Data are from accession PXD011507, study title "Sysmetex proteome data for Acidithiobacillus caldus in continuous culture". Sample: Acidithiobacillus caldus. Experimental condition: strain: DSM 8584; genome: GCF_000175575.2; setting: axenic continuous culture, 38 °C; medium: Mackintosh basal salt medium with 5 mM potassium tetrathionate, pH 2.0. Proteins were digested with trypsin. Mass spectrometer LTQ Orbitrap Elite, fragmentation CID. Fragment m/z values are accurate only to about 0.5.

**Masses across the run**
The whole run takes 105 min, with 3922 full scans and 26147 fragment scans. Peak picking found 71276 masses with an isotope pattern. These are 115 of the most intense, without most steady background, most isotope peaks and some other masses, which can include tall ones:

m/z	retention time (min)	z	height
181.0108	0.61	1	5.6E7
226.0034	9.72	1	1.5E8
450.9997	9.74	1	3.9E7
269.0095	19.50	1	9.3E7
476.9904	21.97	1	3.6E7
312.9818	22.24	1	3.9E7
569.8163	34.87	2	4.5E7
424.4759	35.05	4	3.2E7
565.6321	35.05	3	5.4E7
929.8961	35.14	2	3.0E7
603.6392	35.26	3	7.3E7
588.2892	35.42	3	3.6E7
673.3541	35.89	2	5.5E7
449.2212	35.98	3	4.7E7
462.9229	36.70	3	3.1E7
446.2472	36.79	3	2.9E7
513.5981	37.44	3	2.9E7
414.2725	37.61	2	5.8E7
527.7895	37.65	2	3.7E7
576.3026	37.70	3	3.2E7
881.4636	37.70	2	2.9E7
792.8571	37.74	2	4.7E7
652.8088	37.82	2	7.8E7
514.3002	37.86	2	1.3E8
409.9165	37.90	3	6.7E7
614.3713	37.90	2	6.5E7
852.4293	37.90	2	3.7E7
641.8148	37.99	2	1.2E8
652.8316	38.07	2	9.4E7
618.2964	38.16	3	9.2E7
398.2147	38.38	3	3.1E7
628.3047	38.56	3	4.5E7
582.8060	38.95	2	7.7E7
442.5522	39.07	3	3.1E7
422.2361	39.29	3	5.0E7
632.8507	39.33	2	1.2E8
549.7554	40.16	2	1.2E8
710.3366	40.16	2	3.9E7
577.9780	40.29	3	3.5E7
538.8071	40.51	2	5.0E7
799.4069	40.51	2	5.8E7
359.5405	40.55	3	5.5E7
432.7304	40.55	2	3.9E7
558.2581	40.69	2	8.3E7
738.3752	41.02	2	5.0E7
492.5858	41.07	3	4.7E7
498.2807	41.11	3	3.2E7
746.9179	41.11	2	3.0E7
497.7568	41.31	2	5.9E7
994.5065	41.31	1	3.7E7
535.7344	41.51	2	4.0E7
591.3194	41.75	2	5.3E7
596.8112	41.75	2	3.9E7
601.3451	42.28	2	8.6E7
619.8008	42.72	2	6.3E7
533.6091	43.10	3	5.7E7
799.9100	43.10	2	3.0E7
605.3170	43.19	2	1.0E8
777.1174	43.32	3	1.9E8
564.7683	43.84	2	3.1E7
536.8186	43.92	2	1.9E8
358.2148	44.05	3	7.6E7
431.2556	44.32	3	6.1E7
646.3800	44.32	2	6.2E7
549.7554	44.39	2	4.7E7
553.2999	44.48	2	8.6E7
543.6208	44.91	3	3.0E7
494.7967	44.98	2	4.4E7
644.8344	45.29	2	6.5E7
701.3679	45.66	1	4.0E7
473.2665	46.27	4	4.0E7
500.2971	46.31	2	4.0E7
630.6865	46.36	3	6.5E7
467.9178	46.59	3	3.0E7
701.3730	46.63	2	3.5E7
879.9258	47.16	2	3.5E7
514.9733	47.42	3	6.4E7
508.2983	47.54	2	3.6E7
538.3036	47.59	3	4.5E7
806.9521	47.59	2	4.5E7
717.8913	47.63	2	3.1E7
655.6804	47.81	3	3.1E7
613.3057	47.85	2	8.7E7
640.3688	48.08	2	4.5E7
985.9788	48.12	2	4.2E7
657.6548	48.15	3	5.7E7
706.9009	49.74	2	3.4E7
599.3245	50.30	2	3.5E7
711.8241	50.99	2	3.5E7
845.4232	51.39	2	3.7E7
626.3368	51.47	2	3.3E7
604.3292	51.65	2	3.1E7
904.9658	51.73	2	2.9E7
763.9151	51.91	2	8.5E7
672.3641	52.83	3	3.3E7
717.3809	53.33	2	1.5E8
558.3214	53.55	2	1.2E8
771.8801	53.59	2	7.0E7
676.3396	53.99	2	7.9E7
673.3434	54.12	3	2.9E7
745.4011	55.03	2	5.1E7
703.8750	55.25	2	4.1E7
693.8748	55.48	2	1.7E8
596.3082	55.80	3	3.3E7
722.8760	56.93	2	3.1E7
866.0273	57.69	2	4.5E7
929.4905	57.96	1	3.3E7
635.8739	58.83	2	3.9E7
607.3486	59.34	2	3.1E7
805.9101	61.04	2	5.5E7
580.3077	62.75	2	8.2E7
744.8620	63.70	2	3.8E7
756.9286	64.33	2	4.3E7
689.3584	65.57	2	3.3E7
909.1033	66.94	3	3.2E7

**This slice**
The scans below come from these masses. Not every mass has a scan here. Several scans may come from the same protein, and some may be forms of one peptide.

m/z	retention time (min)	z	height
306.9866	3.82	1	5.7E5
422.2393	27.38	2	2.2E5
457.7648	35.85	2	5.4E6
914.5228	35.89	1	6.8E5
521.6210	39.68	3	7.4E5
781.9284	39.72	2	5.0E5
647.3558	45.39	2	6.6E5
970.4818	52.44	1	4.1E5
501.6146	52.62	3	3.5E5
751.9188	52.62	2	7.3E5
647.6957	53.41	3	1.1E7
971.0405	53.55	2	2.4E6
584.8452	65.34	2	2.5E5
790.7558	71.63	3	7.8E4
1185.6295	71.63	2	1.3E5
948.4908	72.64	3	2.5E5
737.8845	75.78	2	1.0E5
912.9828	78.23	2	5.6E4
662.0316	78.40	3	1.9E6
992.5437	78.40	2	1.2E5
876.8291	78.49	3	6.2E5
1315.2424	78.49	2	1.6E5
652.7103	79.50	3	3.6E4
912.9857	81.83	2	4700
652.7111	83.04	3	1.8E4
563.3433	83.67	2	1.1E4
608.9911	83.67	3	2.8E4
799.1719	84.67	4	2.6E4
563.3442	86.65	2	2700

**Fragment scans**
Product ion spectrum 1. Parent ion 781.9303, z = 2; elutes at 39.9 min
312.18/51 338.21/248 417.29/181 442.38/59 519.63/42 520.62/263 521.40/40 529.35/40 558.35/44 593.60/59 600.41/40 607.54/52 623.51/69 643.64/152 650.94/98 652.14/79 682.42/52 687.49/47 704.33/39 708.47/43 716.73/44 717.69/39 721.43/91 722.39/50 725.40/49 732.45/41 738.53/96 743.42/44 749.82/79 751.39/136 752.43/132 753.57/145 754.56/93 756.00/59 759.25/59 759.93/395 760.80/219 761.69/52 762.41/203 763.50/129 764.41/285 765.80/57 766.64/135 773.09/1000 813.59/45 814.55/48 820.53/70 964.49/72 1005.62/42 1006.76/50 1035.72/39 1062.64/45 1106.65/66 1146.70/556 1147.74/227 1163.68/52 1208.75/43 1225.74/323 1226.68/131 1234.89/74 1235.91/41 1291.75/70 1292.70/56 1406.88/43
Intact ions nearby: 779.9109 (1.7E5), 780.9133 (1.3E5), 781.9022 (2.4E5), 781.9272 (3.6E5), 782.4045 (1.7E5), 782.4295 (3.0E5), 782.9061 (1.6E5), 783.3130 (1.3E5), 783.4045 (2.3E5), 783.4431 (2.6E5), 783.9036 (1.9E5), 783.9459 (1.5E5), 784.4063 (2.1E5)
Putative IDs:
#1 IFRPTQVYTGAGPR: confident
Protein: Citrate synthase (BAE27_09825, A0A1E7YLU9)
Peak labels:
558.35 y_6
721.43 y_7 +Y
820.53 y_8 +V
1146.70 y_11 +PTQ
417.29 b_3 +IFR
743.42 b_6 +PTQ
1005.62 b_8 +VY
1106.65 b_9 +T
1163.68 b_10 +G
1234.89 b_11 +A
1291.75 b_12 +G
312.18 y_3-NH3
704.33 y_7-NH3
814.55 a_7
773.09 precursor-H2O 2+
722.39 y_7 M+1
1147.74 y_11 M+1
1235.91 b_11 M+1
1292.70 b_12 M+1

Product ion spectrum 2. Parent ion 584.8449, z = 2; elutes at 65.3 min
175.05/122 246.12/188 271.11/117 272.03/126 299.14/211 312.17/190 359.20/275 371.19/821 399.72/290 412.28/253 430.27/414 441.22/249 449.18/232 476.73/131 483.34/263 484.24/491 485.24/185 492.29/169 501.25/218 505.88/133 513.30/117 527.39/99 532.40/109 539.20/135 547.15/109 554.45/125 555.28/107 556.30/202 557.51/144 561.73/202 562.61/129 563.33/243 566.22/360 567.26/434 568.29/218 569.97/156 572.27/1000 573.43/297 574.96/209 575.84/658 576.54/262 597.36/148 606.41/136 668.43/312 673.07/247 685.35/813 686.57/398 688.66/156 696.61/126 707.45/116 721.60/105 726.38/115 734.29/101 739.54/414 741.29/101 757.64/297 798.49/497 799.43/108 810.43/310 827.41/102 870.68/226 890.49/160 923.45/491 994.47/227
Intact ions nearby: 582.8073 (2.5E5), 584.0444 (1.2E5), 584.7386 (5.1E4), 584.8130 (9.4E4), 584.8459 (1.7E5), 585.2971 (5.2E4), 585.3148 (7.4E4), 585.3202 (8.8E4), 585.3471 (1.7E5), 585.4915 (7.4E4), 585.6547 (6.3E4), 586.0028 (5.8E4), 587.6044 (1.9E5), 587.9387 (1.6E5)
Putative IDs:
#1 (+43.01)-AAIIANAAAIAR: probable
Protein: Phosphate acetyltransferase (BAE27_13435, A0A1E7YSK6)
Peak labels:
175.05 y_1 +R
246.12 y_2 +A
359.20 y_3 +I
430.27 y_4 +A
501.25 y_5 +A
572.27 y_6 +A
757.64 y_8 +AN
870.68 y_9 +I
492.29 y_10 2+ +I
299.14 b_3 +(+43.01)-AAI
412.28 b_4 +I
483.34 b_5 +A
597.36 b_6 +N
668.43 b_7 +A
739.54 b_8 +A
810.43 b_9 +A
923.45 b_10 +I
994.47 b_11 +A
271.11 a_3
575.84 precursor-H2O 2+
573.43 y_6 M+1

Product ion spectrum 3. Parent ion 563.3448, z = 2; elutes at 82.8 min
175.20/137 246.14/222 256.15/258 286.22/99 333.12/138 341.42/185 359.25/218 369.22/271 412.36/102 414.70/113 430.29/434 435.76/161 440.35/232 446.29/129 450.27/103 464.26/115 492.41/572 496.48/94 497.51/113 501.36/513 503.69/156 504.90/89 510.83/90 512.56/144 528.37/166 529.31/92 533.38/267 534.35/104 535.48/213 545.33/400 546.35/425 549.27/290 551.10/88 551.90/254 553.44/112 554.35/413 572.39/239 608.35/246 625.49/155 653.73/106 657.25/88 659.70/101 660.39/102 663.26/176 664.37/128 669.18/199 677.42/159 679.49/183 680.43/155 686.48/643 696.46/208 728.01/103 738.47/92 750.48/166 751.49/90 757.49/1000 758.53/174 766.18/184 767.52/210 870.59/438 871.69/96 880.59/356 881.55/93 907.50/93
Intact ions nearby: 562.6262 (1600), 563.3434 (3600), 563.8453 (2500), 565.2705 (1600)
Against scan 2, the neutral mass is about 43.00 Da lighter. Recurring here: that scan's y_2, y_3, y_4, y_5, y_6, y_8, y_9 and y_10 2+. Moved by the same mass: scan 2's b_3 to 256.15, b_4 to 369.22, b_5 to 440.35, b_7 to 625.49, b_8 to 696.46.
Putative IDs:
#1 AAIIANAAAIAR: confident
Protein: Phosphate acetyltransferase (BAE27_13435, A0A1E7YSK6)
Peak labels:
175.20 y_1 +R
246.14 y_2 +A
359.25 y_3 +I
430.29 y_4 +A
501.36 y_5 +A
572.39 y_6 +A
686.48 y_7 +N
757.49 y_8 +A
870.59 y_9 +I
435.76 y_9 2+
492.41 y_10 2+ +I
256.15 b_3 +AAI
369.22 b_4 +I
440.35 b_5 +A
625.49 b_7 +NA
696.46 b_8 +A
767.52 b_9 +A
880.59 b_10 +I
608.35 b_7-NH3
750.48 b_9-NH3
412.36 a_5 or y_4-H2O
751.49 b_9-NH3 M+1
758.53 y_8 M+1
871.69 y_9 M+1
881.55 b_10 M+1

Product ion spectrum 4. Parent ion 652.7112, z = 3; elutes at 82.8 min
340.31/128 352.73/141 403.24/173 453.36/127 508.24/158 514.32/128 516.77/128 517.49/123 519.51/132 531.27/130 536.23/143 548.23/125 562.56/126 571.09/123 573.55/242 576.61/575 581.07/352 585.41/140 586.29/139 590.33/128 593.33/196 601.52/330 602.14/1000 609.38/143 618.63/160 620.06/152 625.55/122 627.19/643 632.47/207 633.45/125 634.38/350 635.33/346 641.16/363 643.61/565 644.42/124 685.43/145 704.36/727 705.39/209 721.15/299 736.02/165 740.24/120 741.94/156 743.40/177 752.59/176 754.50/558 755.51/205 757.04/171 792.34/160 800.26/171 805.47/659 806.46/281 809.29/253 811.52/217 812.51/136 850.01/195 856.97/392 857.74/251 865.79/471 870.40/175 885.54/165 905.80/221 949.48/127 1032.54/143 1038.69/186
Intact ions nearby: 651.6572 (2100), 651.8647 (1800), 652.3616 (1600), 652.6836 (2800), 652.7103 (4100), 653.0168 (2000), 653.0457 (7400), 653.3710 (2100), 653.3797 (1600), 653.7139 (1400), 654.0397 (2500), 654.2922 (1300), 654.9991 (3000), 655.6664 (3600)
Putative IDs:
#1 LLLITDAAINITPDLMTK: confident
Protein: Phosphate acetyltransferase (BAE27_13435, A0A1E7YSK6)
Peak labels:
704.36 y_6
805.47 y_7 +T
1032.54 y_9 +NI
516.77 y_9 2+
573.55 y_10 2+ +I
752.59 y_14 2+
809.29 y_15 2+ +I
865.79 y_16 2+ +L
340.31 b_3 +LLL
453.36 b_4 +I
811.52 b_8
1038.69 b_10 +IN
576.61 b_11 2+ +I
627.19 b_12 2+ +T
905.80 b_17 2+
590.33 y_5-NH3
705.39 y_6 M+1
806.46 y_7 M+1
812.51 b_8 M+1

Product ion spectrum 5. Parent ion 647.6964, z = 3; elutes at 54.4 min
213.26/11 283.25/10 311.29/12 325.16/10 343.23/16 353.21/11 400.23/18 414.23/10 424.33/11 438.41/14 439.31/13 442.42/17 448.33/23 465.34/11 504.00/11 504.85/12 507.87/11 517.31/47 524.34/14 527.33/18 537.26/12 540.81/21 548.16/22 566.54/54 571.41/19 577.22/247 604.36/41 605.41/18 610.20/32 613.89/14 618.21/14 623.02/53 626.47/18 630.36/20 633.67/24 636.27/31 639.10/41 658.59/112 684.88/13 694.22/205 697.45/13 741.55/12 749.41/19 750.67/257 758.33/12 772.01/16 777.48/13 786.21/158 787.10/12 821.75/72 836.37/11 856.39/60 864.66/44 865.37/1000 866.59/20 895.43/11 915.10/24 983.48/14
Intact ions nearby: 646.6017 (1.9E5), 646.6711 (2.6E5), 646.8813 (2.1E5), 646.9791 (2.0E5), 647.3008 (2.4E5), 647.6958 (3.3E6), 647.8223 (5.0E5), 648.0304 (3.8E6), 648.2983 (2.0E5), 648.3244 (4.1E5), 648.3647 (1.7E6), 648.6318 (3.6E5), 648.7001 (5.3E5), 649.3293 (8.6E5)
Putative IDs:
#1 LVSAALAALVHHTQEPARG: confident
Protein: Phosphate acetyltransferase (BAE27_13435, A0A1E7YSK6)
Peak labels:
448.33 y_8 2+
566.54 y_10 2+ +VH
658.59 y_12 2+ +AL
694.22 y_13 2+ +A
750.67 y_14 2+ +L
786.21 y_15 2+ +A
821.75 y_16 2+ +A
548.16 y_16 3+
865.37 y_17 2+ +S
577.22 y_17 3+
610.20 y_18 3+ +V

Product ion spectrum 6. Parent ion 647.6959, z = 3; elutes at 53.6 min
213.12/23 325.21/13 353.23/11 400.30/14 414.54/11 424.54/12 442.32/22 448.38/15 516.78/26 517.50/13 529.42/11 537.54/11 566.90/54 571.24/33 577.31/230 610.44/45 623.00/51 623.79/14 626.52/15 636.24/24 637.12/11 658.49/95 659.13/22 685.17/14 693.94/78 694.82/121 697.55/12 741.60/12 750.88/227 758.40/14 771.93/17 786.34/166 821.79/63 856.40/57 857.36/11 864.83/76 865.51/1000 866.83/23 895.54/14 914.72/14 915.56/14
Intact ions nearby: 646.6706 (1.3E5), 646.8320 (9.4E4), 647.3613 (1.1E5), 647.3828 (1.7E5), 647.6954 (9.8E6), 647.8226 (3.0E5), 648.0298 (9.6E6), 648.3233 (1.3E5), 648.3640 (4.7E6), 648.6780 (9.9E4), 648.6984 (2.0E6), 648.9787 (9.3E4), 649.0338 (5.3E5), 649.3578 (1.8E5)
The same precursor as scan 5. Recurring here: that scan's y_12 2+, y_13 2+, y_14 2+, y_15 2+, y_16 2+ and y_17 3+.
Putative IDs:
#1 LVSAALAALVHHTQEPARG: confident
Protein: Phosphate acetyltransferase (BAE27_13435, A0A1E7YSK6)
Peak labels:
516.78 y_9 2+
658.49 y_12 2+ +ALV
693.94 y_13 2+ +A
750.88 y_14 2+ +L
786.34 y_15 2+ +A
821.79 y_16 2+ +A
864.83 y_17 2+ +S
577.31 y_17 3+
213.12 b_2 +LV
442.32 b_5 +SAA

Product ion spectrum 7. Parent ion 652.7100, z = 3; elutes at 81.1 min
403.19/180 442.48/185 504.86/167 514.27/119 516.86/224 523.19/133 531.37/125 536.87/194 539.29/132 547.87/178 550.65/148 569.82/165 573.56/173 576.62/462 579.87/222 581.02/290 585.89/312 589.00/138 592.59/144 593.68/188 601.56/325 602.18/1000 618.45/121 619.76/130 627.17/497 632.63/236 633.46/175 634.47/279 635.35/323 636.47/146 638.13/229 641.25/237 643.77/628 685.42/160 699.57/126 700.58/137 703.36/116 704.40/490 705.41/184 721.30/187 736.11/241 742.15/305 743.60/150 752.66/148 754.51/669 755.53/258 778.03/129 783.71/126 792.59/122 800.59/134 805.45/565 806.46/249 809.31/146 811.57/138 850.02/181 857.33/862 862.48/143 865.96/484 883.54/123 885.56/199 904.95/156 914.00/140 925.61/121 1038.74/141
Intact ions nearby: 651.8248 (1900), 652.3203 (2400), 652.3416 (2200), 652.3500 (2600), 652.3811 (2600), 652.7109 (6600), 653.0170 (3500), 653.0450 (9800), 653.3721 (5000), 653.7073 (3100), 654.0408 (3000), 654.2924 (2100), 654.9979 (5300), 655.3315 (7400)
The same precursor as scan 4, but 2 min earlier. Recurring here: that scan's b_11 2+, b_12 2+, y_6, y_7, y_9 2+, y_10 2+, y_14 2+ and y_16 2+.
Putative IDs:
#1 LLLITDAAINITPDLMTK: probable
Protein: Phosphate acetyltransferase (BAE27_13435, A0A1E7YSK6)
Peak labels:
704.40 y_6
805.45 y_7 +T
516.86 y_9 2+ +NI
573.56 y_10 2+ +I
752.66 y_14 2+
865.96 y_16 2+ +LI
811.57 b_8
1038.74 b_10 +IN
576.62 b_11 2+ +I
627.17 b_12 2+ +T
705.41 y_6 M+1
806.46 y_7 M+1

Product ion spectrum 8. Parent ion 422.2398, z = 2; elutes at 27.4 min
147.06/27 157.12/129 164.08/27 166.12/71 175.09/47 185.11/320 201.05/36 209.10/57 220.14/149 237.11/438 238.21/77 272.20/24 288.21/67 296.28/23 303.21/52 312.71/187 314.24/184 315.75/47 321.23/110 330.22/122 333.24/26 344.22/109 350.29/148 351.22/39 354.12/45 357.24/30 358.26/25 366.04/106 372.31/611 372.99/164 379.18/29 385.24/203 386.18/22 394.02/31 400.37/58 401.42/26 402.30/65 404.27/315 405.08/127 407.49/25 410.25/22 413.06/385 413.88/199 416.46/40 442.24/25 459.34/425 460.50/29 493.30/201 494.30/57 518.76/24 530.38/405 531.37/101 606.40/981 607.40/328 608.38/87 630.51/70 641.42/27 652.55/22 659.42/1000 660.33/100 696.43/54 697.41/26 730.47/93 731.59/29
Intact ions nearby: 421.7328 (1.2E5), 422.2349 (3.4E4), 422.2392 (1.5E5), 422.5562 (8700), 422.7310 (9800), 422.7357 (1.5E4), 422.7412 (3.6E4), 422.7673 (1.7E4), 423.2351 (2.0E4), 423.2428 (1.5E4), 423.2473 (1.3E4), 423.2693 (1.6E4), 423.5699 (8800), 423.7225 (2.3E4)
Putative IDs:
#1 LAEAGNLR: confident
Protein: Citrate synthase (BAE27_09825, A0A1E7YLU9)
Peak labels:
175.09 y_1 +R
288.21 y_2 +L
402.30 y_3 +N
459.34 y_4 +G
530.38 y_5 +A
659.42 y_6 +E
330.22 y_6 2+
730.47 y_7 +A
366.04 y_7 2+
185.11 b_2 +LA
314.24 b_3 +E
385.24 b_4 +A
442.24 b_5 +G
321.23 y_6-H2O 2+
296.28 b_3-H2O
157.12 a_2 or y_1-H2O
413.06 precursor-H2O 2+
386.18 b_4 M+1
460.50 y_4 M+1
531.37 y_5 M+1
660.33 y_6 M+1
731.59 y_7 M+1

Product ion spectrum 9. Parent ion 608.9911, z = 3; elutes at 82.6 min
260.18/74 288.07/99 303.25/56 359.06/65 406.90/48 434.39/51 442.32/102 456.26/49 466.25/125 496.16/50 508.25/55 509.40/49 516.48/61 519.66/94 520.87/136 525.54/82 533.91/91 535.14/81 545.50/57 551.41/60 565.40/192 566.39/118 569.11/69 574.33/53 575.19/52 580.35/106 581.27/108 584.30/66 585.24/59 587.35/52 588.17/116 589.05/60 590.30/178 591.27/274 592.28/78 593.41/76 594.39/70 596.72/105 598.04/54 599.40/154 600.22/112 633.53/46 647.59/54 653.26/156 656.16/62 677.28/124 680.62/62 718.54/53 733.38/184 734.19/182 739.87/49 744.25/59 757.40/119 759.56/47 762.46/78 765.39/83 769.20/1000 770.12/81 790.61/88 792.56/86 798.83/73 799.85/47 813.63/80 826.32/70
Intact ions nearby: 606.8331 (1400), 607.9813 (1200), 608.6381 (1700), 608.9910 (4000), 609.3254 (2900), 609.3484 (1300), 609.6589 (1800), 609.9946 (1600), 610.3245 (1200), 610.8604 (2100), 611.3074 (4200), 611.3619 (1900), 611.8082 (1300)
Putative IDs:
#1 DLEYLGGATLGGIVYGAR: probable
Protein: Phosphate acetyltransferase (BAE27_13435, A0A1E7YSK6)
Peak labels:
303.25 y_3 +GAR
466.25 y_4 +Y
565.40 y_5 +V
792.56 y_8 +GGI
596.72 y_13 2+
653.26 y_14 2+ +L

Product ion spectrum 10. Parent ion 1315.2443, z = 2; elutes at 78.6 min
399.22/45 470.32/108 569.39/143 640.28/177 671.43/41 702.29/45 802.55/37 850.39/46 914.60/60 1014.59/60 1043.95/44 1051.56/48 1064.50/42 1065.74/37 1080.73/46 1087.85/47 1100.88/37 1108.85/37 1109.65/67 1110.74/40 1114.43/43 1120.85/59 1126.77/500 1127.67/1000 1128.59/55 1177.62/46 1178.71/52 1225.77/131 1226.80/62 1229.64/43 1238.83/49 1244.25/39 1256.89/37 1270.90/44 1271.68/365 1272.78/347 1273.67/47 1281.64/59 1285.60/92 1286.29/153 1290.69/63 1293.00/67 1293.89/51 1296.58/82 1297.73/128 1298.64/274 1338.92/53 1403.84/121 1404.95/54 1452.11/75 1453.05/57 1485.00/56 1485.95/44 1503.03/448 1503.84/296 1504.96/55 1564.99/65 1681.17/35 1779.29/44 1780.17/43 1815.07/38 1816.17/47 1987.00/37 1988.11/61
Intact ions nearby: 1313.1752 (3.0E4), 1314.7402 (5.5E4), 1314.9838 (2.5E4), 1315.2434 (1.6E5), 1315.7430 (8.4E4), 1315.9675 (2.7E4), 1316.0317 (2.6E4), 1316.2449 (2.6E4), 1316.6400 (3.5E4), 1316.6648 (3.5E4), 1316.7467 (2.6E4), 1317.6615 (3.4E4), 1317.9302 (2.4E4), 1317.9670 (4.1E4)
Putative IDs:
#1 GIHSPVSGDVDILLVPDLVSGNILAK via the M+1 peak: probable
Protein: Phosphate acetyltransferase (BAE27_13435, A0A1E7YSK6)
Peak labels:
914.60 y_9
1126.77 y_11 +PD
1225.77 y_12 +V
1338.92 y_13 +L
1564.99 y_15 +IL
1286.29 y_25 2+
850.39 b_9
1064.50 b_11 +VD
1177.62 b_12 +I
1290.69 b_13 +L
1403.84 b_14 +L
1503.03 b_15 +V
1109.65 y_11-NH3
1485.00 b_15-H2O
1110.74 y_11-NH3 M+1
1226.80 y_12 M+1
1404.95 b_14 M+1
1485.95 b_15-H2O M+1
1503.84 b_15 M+1

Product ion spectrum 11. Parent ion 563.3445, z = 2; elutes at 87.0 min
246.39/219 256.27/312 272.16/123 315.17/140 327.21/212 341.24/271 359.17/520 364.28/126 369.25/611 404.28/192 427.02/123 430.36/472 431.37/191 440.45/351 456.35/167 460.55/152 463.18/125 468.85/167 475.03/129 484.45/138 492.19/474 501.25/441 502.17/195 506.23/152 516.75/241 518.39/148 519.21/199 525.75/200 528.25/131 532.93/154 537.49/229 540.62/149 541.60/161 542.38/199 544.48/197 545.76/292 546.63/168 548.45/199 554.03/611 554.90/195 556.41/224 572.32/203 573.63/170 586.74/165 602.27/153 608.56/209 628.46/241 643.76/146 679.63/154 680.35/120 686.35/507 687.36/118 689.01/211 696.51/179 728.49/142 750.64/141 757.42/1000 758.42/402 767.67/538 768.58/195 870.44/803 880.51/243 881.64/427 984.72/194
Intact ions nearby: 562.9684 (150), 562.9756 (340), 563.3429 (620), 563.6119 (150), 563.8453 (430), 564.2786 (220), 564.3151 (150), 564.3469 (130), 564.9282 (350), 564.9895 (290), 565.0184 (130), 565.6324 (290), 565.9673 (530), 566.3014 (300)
Same precursor as scan 3, but 4 min later. Shared peaks include that scan's y_3, y_4, y_5, y_6, y_7, y_8, y_9 and y_10 2+.
Putative IDs:
#1 AAIIANAAAIAR: confident
Protein: Phosphate acetyltransferase (BAE27_13435, A0A1E7YSK6)
Peak labels:
359.17 y_3 +IAR
430.36 y_4 +A
501.25 y_5 +A
572.32 y_6 +A
686.35 y_7 +N
757.42 y_8 +A
870.44 y_9 +I
492.19 y_10 2+ +I
256.27 b_3 +AAI
369.25 b_4 +I
440.45 b_5 +A
696.51 b_8 +NAA
767.67 b_9 +A
880.51 b_10 +I
341.24 a_4 or y_3-H2O
431.37 y_4 M+1
502.17 y_5 M+1
687.36 y_7 M+1
758.42 y_8 M+1
768.58 b_9 M+1

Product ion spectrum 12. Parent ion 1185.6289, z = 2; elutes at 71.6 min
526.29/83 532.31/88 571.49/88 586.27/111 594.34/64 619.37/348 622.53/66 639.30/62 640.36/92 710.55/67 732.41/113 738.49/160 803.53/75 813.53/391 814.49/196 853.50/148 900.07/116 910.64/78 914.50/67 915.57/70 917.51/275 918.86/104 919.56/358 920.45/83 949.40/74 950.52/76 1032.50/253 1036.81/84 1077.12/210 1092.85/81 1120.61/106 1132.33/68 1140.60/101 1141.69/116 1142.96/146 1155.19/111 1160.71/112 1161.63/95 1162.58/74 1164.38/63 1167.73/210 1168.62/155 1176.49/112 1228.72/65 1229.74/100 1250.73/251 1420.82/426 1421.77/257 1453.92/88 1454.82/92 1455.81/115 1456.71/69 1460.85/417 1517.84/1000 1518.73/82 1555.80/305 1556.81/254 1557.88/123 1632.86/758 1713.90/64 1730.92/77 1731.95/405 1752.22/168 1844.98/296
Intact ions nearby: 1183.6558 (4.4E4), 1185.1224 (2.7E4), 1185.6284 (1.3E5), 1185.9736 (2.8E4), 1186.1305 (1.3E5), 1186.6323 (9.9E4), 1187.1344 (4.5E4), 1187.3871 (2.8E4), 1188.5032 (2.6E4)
Putative IDs:
#1 GQIAGVLVDGPLAFDNAISAQSAR: confident
Protein: Phosphate acetyltransferase (BAE27_13435, A0A1E7YSK6)
Peak labels:
532.31 y_5
619.37 y_6 +S
732.41 y_7 +I
803.53 y_8 +A
917.51 y_9 +N
1032.50 y_10 +D
1250.73 y_12 +AF
1460.85 y_14 +PL
1517.84 y_15 +G
1632.86 y_16 +D
1731.95 y_17 +V
1844.98 y_18 +L
1036.81 y_21 2+ +AGV
526.29 b_6
639.30 b_7 +L
738.49 b_8 +V
853.50 b_9 +D
910.64 b_10 +G
1120.61 b_12 +PL
1453.92 b_15 +AFD
1713.90 y_17-H2O
622.53 b_7-NH3
710.55 a_8
1176.49 precursor-H2O 2+
1454.82 b_15 M+1
1518.73 y_15 M+1

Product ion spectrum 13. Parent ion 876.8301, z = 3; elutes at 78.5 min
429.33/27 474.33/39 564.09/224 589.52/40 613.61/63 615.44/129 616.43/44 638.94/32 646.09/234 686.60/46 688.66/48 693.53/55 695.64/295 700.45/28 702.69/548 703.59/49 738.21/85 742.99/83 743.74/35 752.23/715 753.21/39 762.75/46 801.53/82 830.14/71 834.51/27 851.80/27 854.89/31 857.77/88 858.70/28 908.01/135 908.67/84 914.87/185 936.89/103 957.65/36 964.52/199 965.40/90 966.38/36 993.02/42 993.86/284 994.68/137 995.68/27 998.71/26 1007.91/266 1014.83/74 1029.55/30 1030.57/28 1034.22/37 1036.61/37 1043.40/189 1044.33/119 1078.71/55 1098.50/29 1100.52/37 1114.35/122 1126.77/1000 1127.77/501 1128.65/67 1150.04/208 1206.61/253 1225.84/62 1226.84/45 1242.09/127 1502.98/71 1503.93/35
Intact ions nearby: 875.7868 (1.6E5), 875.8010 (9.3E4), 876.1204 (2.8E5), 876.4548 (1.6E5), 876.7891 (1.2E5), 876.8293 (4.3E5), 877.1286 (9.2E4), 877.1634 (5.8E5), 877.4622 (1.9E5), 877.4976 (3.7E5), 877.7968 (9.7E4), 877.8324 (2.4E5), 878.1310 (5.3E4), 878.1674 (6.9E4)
Putative IDs:
#1 GIHSPVSGDVDILLVPDLVSGNILAK: probable
Protein: Phosphate acetyltransferase (BAE27_13435, A0A1E7YSK6)
Peak labels:
615.44 y_6
801.53 y_8 +VS
1126.77 y_11 +PDL
564.09 y_11 2+
1225.84 y_12 +V
613.61 y_12 2+
589.52 b_12 2+
646.09 b_13 2+ +L
1502.98 b_15 +LV
752.23 b_15 2+
964.52 b_19 2+
1007.91 b_20 2+ +S
1150.04 b_23 2+ +GNI
1206.61 b_24 2+ +L
1242.09 b_25 2+ +A
474.33 b_5-H2O
742.99 b_15-H2O 2+
998.71 b_20-H2O 2+
702.69 y_7 or b_14 2+
914.87 y_9 or b_18 2+
616.43 y_6 M+1
1127.77 y_11 M+1
1226.84 y_12 M+1
1503.93 b_15 M+1

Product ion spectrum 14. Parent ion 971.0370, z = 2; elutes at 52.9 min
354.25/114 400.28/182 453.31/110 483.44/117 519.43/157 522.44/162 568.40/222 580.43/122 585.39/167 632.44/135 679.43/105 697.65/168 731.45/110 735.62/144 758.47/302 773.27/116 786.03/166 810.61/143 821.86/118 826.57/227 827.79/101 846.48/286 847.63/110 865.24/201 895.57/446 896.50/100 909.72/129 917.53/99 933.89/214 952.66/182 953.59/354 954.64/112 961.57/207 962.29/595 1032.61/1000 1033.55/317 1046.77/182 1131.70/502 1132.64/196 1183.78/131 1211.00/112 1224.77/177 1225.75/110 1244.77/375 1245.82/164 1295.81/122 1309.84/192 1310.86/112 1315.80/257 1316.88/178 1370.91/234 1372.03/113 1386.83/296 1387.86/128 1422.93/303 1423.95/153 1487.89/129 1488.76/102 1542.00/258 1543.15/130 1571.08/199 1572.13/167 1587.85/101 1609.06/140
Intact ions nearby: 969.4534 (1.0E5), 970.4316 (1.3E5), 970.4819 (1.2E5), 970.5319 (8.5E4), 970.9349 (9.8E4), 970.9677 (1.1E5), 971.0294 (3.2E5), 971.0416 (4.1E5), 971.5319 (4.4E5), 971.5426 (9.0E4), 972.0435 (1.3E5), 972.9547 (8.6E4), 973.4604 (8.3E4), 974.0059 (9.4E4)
Putative IDs:
#1 LVSAALAALVHHTQEPARG: confident
Protein: Phosphate acetyltransferase (BAE27_13435, A0A1E7YSK6)
Peak labels:
400.28 y_4
758.47 y_7 +TQE
895.57 y_8 +H
1032.61 y_9 +H
1131.70 y_10 +V
1244.77 y_11 +L
1315.80 y_12 +A
1386.83 y_13 +A
1571.08 y_15 +AL
786.03 y_15 2+
865.24 y_17 2+ +SA
697.65 b_8
810.61 b_9 +L
909.72 b_10 +V
1046.77 b_11 +H
1183.78 b_12 +H
1542.00 b_15 +TQE
679.43 b_8-H2O
962.29 precursor-H2O 2+
896.50 y_8 M+1
1033.55 y_9 M+1
1132.64 y_10 M+1
1245.82 y_11 M+1
1316.88 y_12 M+1
1387.86 y_13 M+1
1543.15 b_15 M+1
1572.13 y_15 M+1

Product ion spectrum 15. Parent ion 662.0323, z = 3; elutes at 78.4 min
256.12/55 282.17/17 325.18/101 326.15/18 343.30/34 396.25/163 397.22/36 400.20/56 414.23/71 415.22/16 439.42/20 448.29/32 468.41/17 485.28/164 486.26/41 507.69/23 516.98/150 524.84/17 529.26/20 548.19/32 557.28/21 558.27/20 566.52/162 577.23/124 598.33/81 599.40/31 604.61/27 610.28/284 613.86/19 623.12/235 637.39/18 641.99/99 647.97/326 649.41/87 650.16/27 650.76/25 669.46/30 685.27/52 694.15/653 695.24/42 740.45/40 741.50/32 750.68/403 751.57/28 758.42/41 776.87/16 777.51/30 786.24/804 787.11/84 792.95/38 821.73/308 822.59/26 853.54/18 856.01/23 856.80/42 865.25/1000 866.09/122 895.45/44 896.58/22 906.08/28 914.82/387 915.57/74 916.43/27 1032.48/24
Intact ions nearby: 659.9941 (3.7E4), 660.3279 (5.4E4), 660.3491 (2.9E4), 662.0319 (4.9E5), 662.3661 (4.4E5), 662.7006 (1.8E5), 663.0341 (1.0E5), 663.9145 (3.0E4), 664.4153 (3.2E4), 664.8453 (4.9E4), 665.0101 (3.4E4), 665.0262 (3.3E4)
Against scan 5, this peptide measures about 43.01 Da heavier. Shared peaks include scan 5's y_10 2+, y_13 2+, y_14 2+, y_15 2+, y_16 2+, y_17 2+, y_17 3+ and y_18 3+.
Putative IDs:
#1 (+43.01)-LVSAALAALVHHTQEPARG: probable
Protein: Phosphate acetyltransferase (BAE27_13435, A0A1E7YSK6)
Peak labels:
400.20 y_4
529.26 y_5 +E
758.42 y_7 +TQ
895.45 y_8 +H
448.29 y_8 2+
1032.48 y_9 +H
516.98 y_9 2+
566.52 y_10 2+ +V
623.12 y_11 2+ +L
694.15 y_13 2+ +AA
750.68 y_14 2+ +L
786.24 y_15 2+ +A
821.73 y_16 2+ +A
865.25 y_17 2+ +S
577.23 y_17 3+
914.82 y_18 2+ +V
610.28 y_18 3+
256.12 b_2 +(+43.01)-LV
343.30 b_3 +S
414.23 b_4 +A
485.28 b_5 +A
598.33 b_6 +L
669.46 b_7 +A
740.45 b_8 +A
853.54 b_9 +L
792.95 b_15 2+
649.41 y_12-H2O 2+
325.18 b_3-H2O
396.25 b_4-H2O
397.22 b_4-H2O M+1
415.22 b_4 M+1
486.26 b_5 M+1
599.40 b_6 M+1
896.58 y_8 M+1

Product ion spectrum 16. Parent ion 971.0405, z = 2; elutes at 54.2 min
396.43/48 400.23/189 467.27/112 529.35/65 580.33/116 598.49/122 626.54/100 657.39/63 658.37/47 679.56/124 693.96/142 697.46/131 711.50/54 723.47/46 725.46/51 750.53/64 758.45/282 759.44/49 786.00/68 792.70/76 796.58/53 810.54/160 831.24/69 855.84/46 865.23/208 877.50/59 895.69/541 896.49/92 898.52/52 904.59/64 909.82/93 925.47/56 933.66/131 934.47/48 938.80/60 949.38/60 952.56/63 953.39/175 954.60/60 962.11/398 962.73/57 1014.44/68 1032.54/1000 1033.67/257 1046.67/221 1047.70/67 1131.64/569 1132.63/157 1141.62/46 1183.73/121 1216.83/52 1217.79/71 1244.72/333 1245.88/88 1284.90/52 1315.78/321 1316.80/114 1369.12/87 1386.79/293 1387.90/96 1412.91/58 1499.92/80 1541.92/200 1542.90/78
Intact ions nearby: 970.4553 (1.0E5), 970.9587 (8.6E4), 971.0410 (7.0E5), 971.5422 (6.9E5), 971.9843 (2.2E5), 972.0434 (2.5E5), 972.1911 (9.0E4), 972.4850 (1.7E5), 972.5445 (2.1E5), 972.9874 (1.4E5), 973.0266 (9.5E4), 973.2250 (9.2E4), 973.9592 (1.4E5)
Same neutral mass as scan 6, in a different charge state. Recurring here: that scan's y_13 2+, y_14 2+, y_15 2+ and y_17 2+.
Putative IDs:
#1 LVSAALAALVHHTQEPARG: confident
Protein: Phosphate acetyltransferase (BAE27_13435, A0A1E7YSK6)
Peak labels:
400.23 y_4
529.35 y_5 +E
657.39 y_6 +Q
758.45 y_7 +T
895.69 y_8 +H
1032.54 y_9 +H
1131.64 y_10 +V
1244.72 y_11 +L
1315.78 y_12 +A
1386.79 y_13 +A
693.96 y_13 2+
1499.92 y_14 +L
750.53 y_14 2+
786.00 y_15 2+ +A
865.23 y_17 2+ +SA
626.54 b_7
697.46 b_8 +A
810.54 b_9 +L
1046.67 b_11 +VH
1183.73 b_12 +H
1284.90 b_13 +T
1412.91 b_14 +Q
1541.92 b_15 +E
933.66 b_18 2+ +PAR
877.50 y_8-H2O
679.56 b_8-H2O
792.70 b_9-H2O
598.49 a_7
962.11 precursor-H2O 2+
759.44 y_7 M+1
896.49 y_8 M+1
1033.67 y_9 M+1
1047.70 b_11 M+1
1132.63 y_10 M+1
1245.88 y_11 M+1
1316.80 y_12 M+1
1387.90 y_13 M+1
1542.90 b_15 M+1

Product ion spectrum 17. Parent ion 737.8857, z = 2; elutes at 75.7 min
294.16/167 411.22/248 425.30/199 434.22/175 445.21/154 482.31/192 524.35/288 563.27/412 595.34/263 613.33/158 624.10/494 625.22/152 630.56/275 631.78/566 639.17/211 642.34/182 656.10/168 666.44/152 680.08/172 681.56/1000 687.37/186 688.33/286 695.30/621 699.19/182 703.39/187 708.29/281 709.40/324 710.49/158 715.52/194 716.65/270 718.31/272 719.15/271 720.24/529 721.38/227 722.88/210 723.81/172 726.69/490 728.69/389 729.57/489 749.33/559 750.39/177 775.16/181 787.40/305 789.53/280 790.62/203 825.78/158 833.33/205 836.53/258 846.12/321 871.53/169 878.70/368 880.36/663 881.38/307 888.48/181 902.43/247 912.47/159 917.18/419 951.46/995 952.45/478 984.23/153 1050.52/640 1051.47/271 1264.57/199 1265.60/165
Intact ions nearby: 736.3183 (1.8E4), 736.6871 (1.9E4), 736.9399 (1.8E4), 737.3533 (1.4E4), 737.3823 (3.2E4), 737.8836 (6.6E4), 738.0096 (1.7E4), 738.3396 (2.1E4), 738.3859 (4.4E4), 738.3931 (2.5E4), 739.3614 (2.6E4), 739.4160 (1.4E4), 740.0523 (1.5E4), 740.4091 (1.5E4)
Putative IDs:
#1 IPTIVAMWEQMR: confident
Protein: Citrate synthase (BAE27_09825, A0A1E7YLU9)
Peak labels:
434.22 y_3 +QMR
563.27 y_4 +E
749.33 y_5 +W
880.36 y_6 +M
951.46 y_7 +A
1050.52 y_8 +V
1264.57 y_10 +TI
681.56 y_11 2+ +P
425.30 b_4
524.35 b_5 +V
595.34 b_6 +A
912.47 b_8 +MW
294.16 b_3-H2O
728.69 precursor-H2O 2+
750.39 y_5 M+1
881.38 y_6 M+1
952.45 y_7 M+1
1051.47 y_8 M+1
1265.60 y_10 M+1

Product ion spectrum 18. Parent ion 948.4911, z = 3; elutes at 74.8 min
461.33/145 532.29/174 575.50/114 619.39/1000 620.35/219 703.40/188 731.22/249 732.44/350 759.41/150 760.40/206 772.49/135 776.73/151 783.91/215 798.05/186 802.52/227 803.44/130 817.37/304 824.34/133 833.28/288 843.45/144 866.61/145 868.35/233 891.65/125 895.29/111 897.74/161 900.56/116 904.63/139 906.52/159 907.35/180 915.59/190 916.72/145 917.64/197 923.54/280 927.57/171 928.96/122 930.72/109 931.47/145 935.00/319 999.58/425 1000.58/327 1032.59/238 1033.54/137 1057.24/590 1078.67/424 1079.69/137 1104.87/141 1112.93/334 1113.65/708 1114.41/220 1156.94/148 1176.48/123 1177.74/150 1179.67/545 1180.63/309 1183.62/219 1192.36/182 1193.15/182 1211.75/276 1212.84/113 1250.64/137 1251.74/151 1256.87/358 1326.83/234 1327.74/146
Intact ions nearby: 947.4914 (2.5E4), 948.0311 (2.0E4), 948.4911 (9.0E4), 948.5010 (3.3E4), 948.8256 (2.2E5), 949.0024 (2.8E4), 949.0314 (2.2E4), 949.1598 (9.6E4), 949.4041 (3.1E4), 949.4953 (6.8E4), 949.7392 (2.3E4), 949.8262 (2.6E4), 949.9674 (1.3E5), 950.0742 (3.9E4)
Compared with scan 12, the neutral mass is about 473.21 Da heavier. The peaks in common include that scan's y_5, y_6, y_7, y_9, y_10 and y_12. Moved by the same mass: that scan's b_6 to 999.58 (b_10 here), b_8 to 1211.75 (b_12 here).
Putative IDs:
#1 MADRGQIAGVLVDGPLAFDNAISAQSAR: confident
Protein: Phosphate acetyltransferase (BAE27_13435, A0A1E7YSK6)
Peak labels:
461.33 y_4
532.29 y_5 +A
619.39 y_6 +S
732.44 y_7 +I
917.64 y_9 +NA
1032.59 y_10 +D
1179.67 y_11 +F
1250.64 y_12 +A
731.22 y_14 2+ +PL
759.41 y_15 2+ +G
817.37 y_16 2+ +D
866.61 y_17 2+ +V
772.49 b_7
843.45 b_8 +A
900.56 b_9 +G
999.58 b_10 +V
1211.75 b_12 +LV
833.28 b_17 2+
906.52 b_18 2+ +F
1112.93 b_22 2+
1192.36 b_24 2+ +SA
897.74 b_18-H2O 2+
620.35 y_6 M+1
1000.58 b_10 M+1
1033.54 y_10 M+1
1180.63 y_11 M+1
1212.84 b_12 M+1

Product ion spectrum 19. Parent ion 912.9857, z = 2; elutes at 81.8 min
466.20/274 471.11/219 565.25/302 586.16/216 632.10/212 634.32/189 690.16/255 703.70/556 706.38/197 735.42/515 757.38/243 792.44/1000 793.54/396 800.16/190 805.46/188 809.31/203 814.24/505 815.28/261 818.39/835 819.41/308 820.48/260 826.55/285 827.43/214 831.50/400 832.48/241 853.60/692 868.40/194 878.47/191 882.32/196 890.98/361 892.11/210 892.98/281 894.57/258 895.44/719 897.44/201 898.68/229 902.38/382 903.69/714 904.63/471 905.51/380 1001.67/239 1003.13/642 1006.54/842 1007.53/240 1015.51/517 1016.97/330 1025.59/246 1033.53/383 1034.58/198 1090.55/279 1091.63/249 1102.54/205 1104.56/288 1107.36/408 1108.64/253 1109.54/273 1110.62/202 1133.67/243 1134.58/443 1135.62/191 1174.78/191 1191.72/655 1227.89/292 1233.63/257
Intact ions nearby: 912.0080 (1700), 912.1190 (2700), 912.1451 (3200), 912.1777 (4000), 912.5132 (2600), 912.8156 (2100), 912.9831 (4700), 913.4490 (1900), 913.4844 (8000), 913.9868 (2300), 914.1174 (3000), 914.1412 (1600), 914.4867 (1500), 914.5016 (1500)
Same neutral mass as scan 9, in a different charge state. Recurring here: that scan's y_4, y_5 and y_8.
Putative IDs:
#1 DLEYLGGATLGGIVYGAR: probable
Protein: Phosphate acetyltransferase (BAE27_13435, A0A1E7YSK6)
Peak labels:
466.20 y_4
565.25 y_5 +V
735.42 y_7 +GI
792.44 y_8 +G
905.51 y_9 +L
1006.54 y_10 +T
1134.58 y_12 +GA
1191.72 y_13 +G
634.32 b_5
1033.53 b_10
1090.55 b_11 +G
902.38 b_9-H2O
1015.51 b_10-H2O
903.69 precursor-H2O 2+
793.54 y_8 M+1
1007.53 y_10 M+1
1034.58 b_10 M+1
1135.62 y_12 M+1

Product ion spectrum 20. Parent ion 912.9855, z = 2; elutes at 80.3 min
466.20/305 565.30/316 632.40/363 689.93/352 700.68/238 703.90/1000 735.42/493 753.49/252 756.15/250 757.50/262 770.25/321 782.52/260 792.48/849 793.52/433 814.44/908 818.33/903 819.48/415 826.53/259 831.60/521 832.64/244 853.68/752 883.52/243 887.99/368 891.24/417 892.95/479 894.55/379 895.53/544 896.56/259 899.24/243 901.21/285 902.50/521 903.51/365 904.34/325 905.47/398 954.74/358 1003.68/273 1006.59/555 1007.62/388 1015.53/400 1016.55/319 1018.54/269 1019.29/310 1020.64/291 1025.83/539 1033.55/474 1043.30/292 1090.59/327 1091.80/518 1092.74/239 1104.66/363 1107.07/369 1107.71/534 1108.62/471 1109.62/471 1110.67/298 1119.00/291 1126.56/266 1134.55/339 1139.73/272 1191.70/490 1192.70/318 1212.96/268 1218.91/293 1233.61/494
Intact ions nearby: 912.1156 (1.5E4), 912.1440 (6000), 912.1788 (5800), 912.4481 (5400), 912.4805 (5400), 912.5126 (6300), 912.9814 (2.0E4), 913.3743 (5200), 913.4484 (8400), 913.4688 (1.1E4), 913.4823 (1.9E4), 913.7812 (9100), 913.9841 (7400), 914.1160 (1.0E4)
The same precursor as scan 19, but 2 min earlier. The peaks in common include that scan's y_4, y_5, y_7, y_8, y_9, y_10, y_12 and y_13.
Putative IDs:
#1 DLEYLGGATLGGIVYGAR: probable
Protein: Phosphate acetyltransferase (BAE27_13435, A0A1E7YSK6)
Peak labels:
466.20 y_4
565.30 y_5 +V
735.42 y_7 +GI
792.48 y_8 +G
905.47 y_9 +L
1006.59 y_10 +T
1134.55 y_12 +GA
1191.70 y_13 +G
1033.55 b_10
1090.59 b_11 +G
902.50 b_9-H2O
1015.53 b_10-H2O
793.52 y_8 M+1
903.51 b_9-H2O M+1
1007.62 y_10 M+1
1016.55 b_10-H2O M+1
1192.70 y_13 M+1

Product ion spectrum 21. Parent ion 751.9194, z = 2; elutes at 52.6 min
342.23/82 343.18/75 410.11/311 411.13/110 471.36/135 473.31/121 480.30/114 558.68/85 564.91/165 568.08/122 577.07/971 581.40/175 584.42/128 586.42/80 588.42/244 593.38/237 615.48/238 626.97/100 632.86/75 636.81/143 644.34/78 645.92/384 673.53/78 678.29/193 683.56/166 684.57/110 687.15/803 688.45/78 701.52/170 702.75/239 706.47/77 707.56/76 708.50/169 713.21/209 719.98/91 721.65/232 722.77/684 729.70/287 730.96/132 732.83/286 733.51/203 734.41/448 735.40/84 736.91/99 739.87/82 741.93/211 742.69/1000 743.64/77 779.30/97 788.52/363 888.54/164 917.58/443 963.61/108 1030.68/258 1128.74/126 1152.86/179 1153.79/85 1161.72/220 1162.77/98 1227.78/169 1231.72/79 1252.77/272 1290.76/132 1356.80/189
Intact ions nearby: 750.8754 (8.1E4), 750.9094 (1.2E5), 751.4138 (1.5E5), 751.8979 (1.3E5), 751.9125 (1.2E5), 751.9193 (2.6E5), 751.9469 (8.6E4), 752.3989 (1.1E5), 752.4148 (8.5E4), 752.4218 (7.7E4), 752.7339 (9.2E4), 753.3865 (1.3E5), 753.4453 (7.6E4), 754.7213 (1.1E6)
Putative IDs:
#1 VIEMLESIGRVEK: confident
Protein: Citrate synthase (BAE27_09825, A0A1E7YLU9)
Peak labels:
588.42 y_5
701.52 y_6 +I
788.52 y_7 +S
917.58 y_8 +E
1030.68 y_9 +L
1161.72 y_10 +M
581.40 y_10 2+
1290.76 y_11 +E
645.92 y_11 2+
342.23 b_3 +VIE
473.31 b_4 +M
586.42 b_5 +L
1128.74 b_10
564.91 b_10 2+
1227.78 b_11 +V
1356.80 b_12 +E
742.69 precursor-H2O 2+
1162.77 y_10 M+1

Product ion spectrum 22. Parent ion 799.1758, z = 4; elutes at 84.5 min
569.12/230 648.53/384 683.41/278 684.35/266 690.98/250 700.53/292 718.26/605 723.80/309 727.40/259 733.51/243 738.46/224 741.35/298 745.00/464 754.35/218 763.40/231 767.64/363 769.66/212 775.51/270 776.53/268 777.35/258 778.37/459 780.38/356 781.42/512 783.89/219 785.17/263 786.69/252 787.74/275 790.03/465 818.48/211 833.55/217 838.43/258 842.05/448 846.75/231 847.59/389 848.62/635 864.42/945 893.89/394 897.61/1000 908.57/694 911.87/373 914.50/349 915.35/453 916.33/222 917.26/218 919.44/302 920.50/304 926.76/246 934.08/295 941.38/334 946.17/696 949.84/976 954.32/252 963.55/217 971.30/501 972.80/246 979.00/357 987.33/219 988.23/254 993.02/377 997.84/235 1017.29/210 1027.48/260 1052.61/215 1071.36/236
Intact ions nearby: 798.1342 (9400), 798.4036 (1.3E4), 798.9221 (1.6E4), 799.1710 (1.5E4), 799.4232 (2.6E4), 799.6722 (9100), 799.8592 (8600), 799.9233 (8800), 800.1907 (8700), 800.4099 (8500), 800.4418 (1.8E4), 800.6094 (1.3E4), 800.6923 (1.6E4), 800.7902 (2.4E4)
Putative IDs: no peptide assigned

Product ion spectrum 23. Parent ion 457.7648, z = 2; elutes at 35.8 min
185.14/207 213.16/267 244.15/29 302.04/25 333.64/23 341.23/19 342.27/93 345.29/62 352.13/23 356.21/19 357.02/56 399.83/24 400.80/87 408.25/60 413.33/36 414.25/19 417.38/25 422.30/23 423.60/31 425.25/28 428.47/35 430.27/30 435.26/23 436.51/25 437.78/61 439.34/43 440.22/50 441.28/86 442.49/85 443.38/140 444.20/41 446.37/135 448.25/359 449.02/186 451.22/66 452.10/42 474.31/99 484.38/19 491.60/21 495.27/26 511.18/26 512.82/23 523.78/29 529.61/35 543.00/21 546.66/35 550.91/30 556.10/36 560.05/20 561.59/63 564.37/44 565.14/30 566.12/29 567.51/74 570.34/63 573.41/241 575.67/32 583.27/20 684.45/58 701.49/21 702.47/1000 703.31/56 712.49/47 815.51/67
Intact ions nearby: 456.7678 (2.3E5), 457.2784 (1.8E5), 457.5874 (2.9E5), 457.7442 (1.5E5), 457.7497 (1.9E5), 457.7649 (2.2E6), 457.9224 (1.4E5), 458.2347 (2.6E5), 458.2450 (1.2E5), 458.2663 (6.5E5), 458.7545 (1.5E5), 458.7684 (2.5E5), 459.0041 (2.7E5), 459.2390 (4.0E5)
Putative IDs:
#1 VLEVETPK: confident
Protein: Phosphate acetyltransferase (BAE27_13435, A0A1E7YSK6)
Peak labels:
244.15 y_2 +PK
345.29 y_3 +T
474.31 y_4 +E
573.41 y_5 +V
702.47 y_6 +E
815.51 y_7 +L
213.16 b_2 +VL
342.27 b_3 +E
441.28 b_4 +V
570.34 b_5 +E
684.45 y_6-H2O
185.14 a_2
413.33 a_4
703.31 y_6 M+1

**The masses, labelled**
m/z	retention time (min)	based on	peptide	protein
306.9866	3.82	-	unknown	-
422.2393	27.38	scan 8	LAEAGNLR	Citrate synthase (A0A1E7YLU9)
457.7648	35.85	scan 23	VLEVETPK	Phosphate acetyltransferase (A0A1E7YSK6)
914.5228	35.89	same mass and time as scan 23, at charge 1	VLEVETPK	Phosphate acetyltransferase (A0A1E7YSK6)
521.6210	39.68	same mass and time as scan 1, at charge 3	IFRPTQVYTGAGPR	Citrate synthase (A0A1E7YLU9)
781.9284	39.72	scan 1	IFRPTQVYTGAGPR	Citrate synthase (A0A1E7YLU9)
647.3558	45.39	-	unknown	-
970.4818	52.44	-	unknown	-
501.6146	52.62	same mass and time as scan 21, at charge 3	VIEMLESIGRVEK	Citrate synthase (A0A1E7YLU9)
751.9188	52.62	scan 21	VIEMLESIGRVEK	Citrate synthase (A0A1E7YLU9)
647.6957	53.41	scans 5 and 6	LVSAALAALVHHTQEPARG	Phosphate acetyltransferase (A0A1E7YSK6)
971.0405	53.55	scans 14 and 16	LVSAALAALVHHTQEPARG	Phosphate acetyltransferase (A0A1E7YSK6)
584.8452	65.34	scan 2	(+43.01)-AAIIANAAAIAR	Phosphate acetyltransferase (A0A1E7YSK6)
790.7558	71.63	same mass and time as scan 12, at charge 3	GQIAGVLVDGPLAFDNAISAQSAR	Phosphate acetyltransferase (A0A1E7YSK6)
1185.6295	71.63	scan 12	GQIAGVLVDGPLAFDNAISAQSAR	Phosphate acetyltransferase (A0A1E7YSK6)
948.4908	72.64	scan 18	MADRGQIAGVLVDGPLAFDNAISAQSAR	Phosphate acetyltransferase (A0A1E7YSK6)
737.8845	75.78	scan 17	IPTIVAMWEQMR	Citrate synthase (A0A1E7YLU9)
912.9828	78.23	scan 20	DLEYLGGATLGGIVYGAR	Phosphate acetyltransferase (A0A1E7YSK6)
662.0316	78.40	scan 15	(+43.01)-LVSAALAALVHHTQEPARG	Phosphate acetyltransferase (A0A1E7YSK6)
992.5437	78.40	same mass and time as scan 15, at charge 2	(+43.01)-LVSAALAALVHHTQEPARG	Phosphate acetyltransferase (A0A1E7YSK6)
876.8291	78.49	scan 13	GIHSPVSGDVDILLVPDLVSGNILAK	Phosphate acetyltransferase (A0A1E7YSK6)
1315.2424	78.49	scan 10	GIHSPVSGDVDILLVPDLVSGNILAK via the M+1 peak	Phosphate acetyltransferase (A0A1E7YSK6)
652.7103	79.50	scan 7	LLLITDAAINITPDLMTK	Phosphate acetyltransferase (A0A1E7YSK6)
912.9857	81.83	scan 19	DLEYLGGATLGGIVYGAR	Phosphate acetyltransferase (A0A1E7YSK6)
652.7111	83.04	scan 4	LLLITDAAINITPDLMTK	Phosphate acetyltransferase (A0A1E7YSK6)
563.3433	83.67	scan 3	AAIIANAAAIAR	Phosphate acetyltransferase (A0A1E7YSK6)
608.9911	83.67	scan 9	DLEYLGGATLGGIVYGAR	Phosphate acetyltransferase (A0A1E7YSK6)
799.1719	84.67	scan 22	unknown	-
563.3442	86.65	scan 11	AAIIANAAAIAR	Phosphate acetyltransferase (A0A1E7YSK6)

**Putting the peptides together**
- Scans 1, 8, 17 and 21: 4 peptides of Citrate synthase (BAE27_09825, A0A1E7YLU9). These scans cover residues 136-147, 234-246, 286-293 and 364-377 of its 389 residues.
- Scans 2, 3, 4, 5, 6, 7, 9, 10, 11, 12, 13, 14, 15, 16, 18, 19, 20 and 23: 8 peptides of Phosphate acetyltransferase (BAE27_13435, A0A1E7YSK6). These scans cover residues 137-174, 200-227, 230-273 and 289-307 of its 307 residues.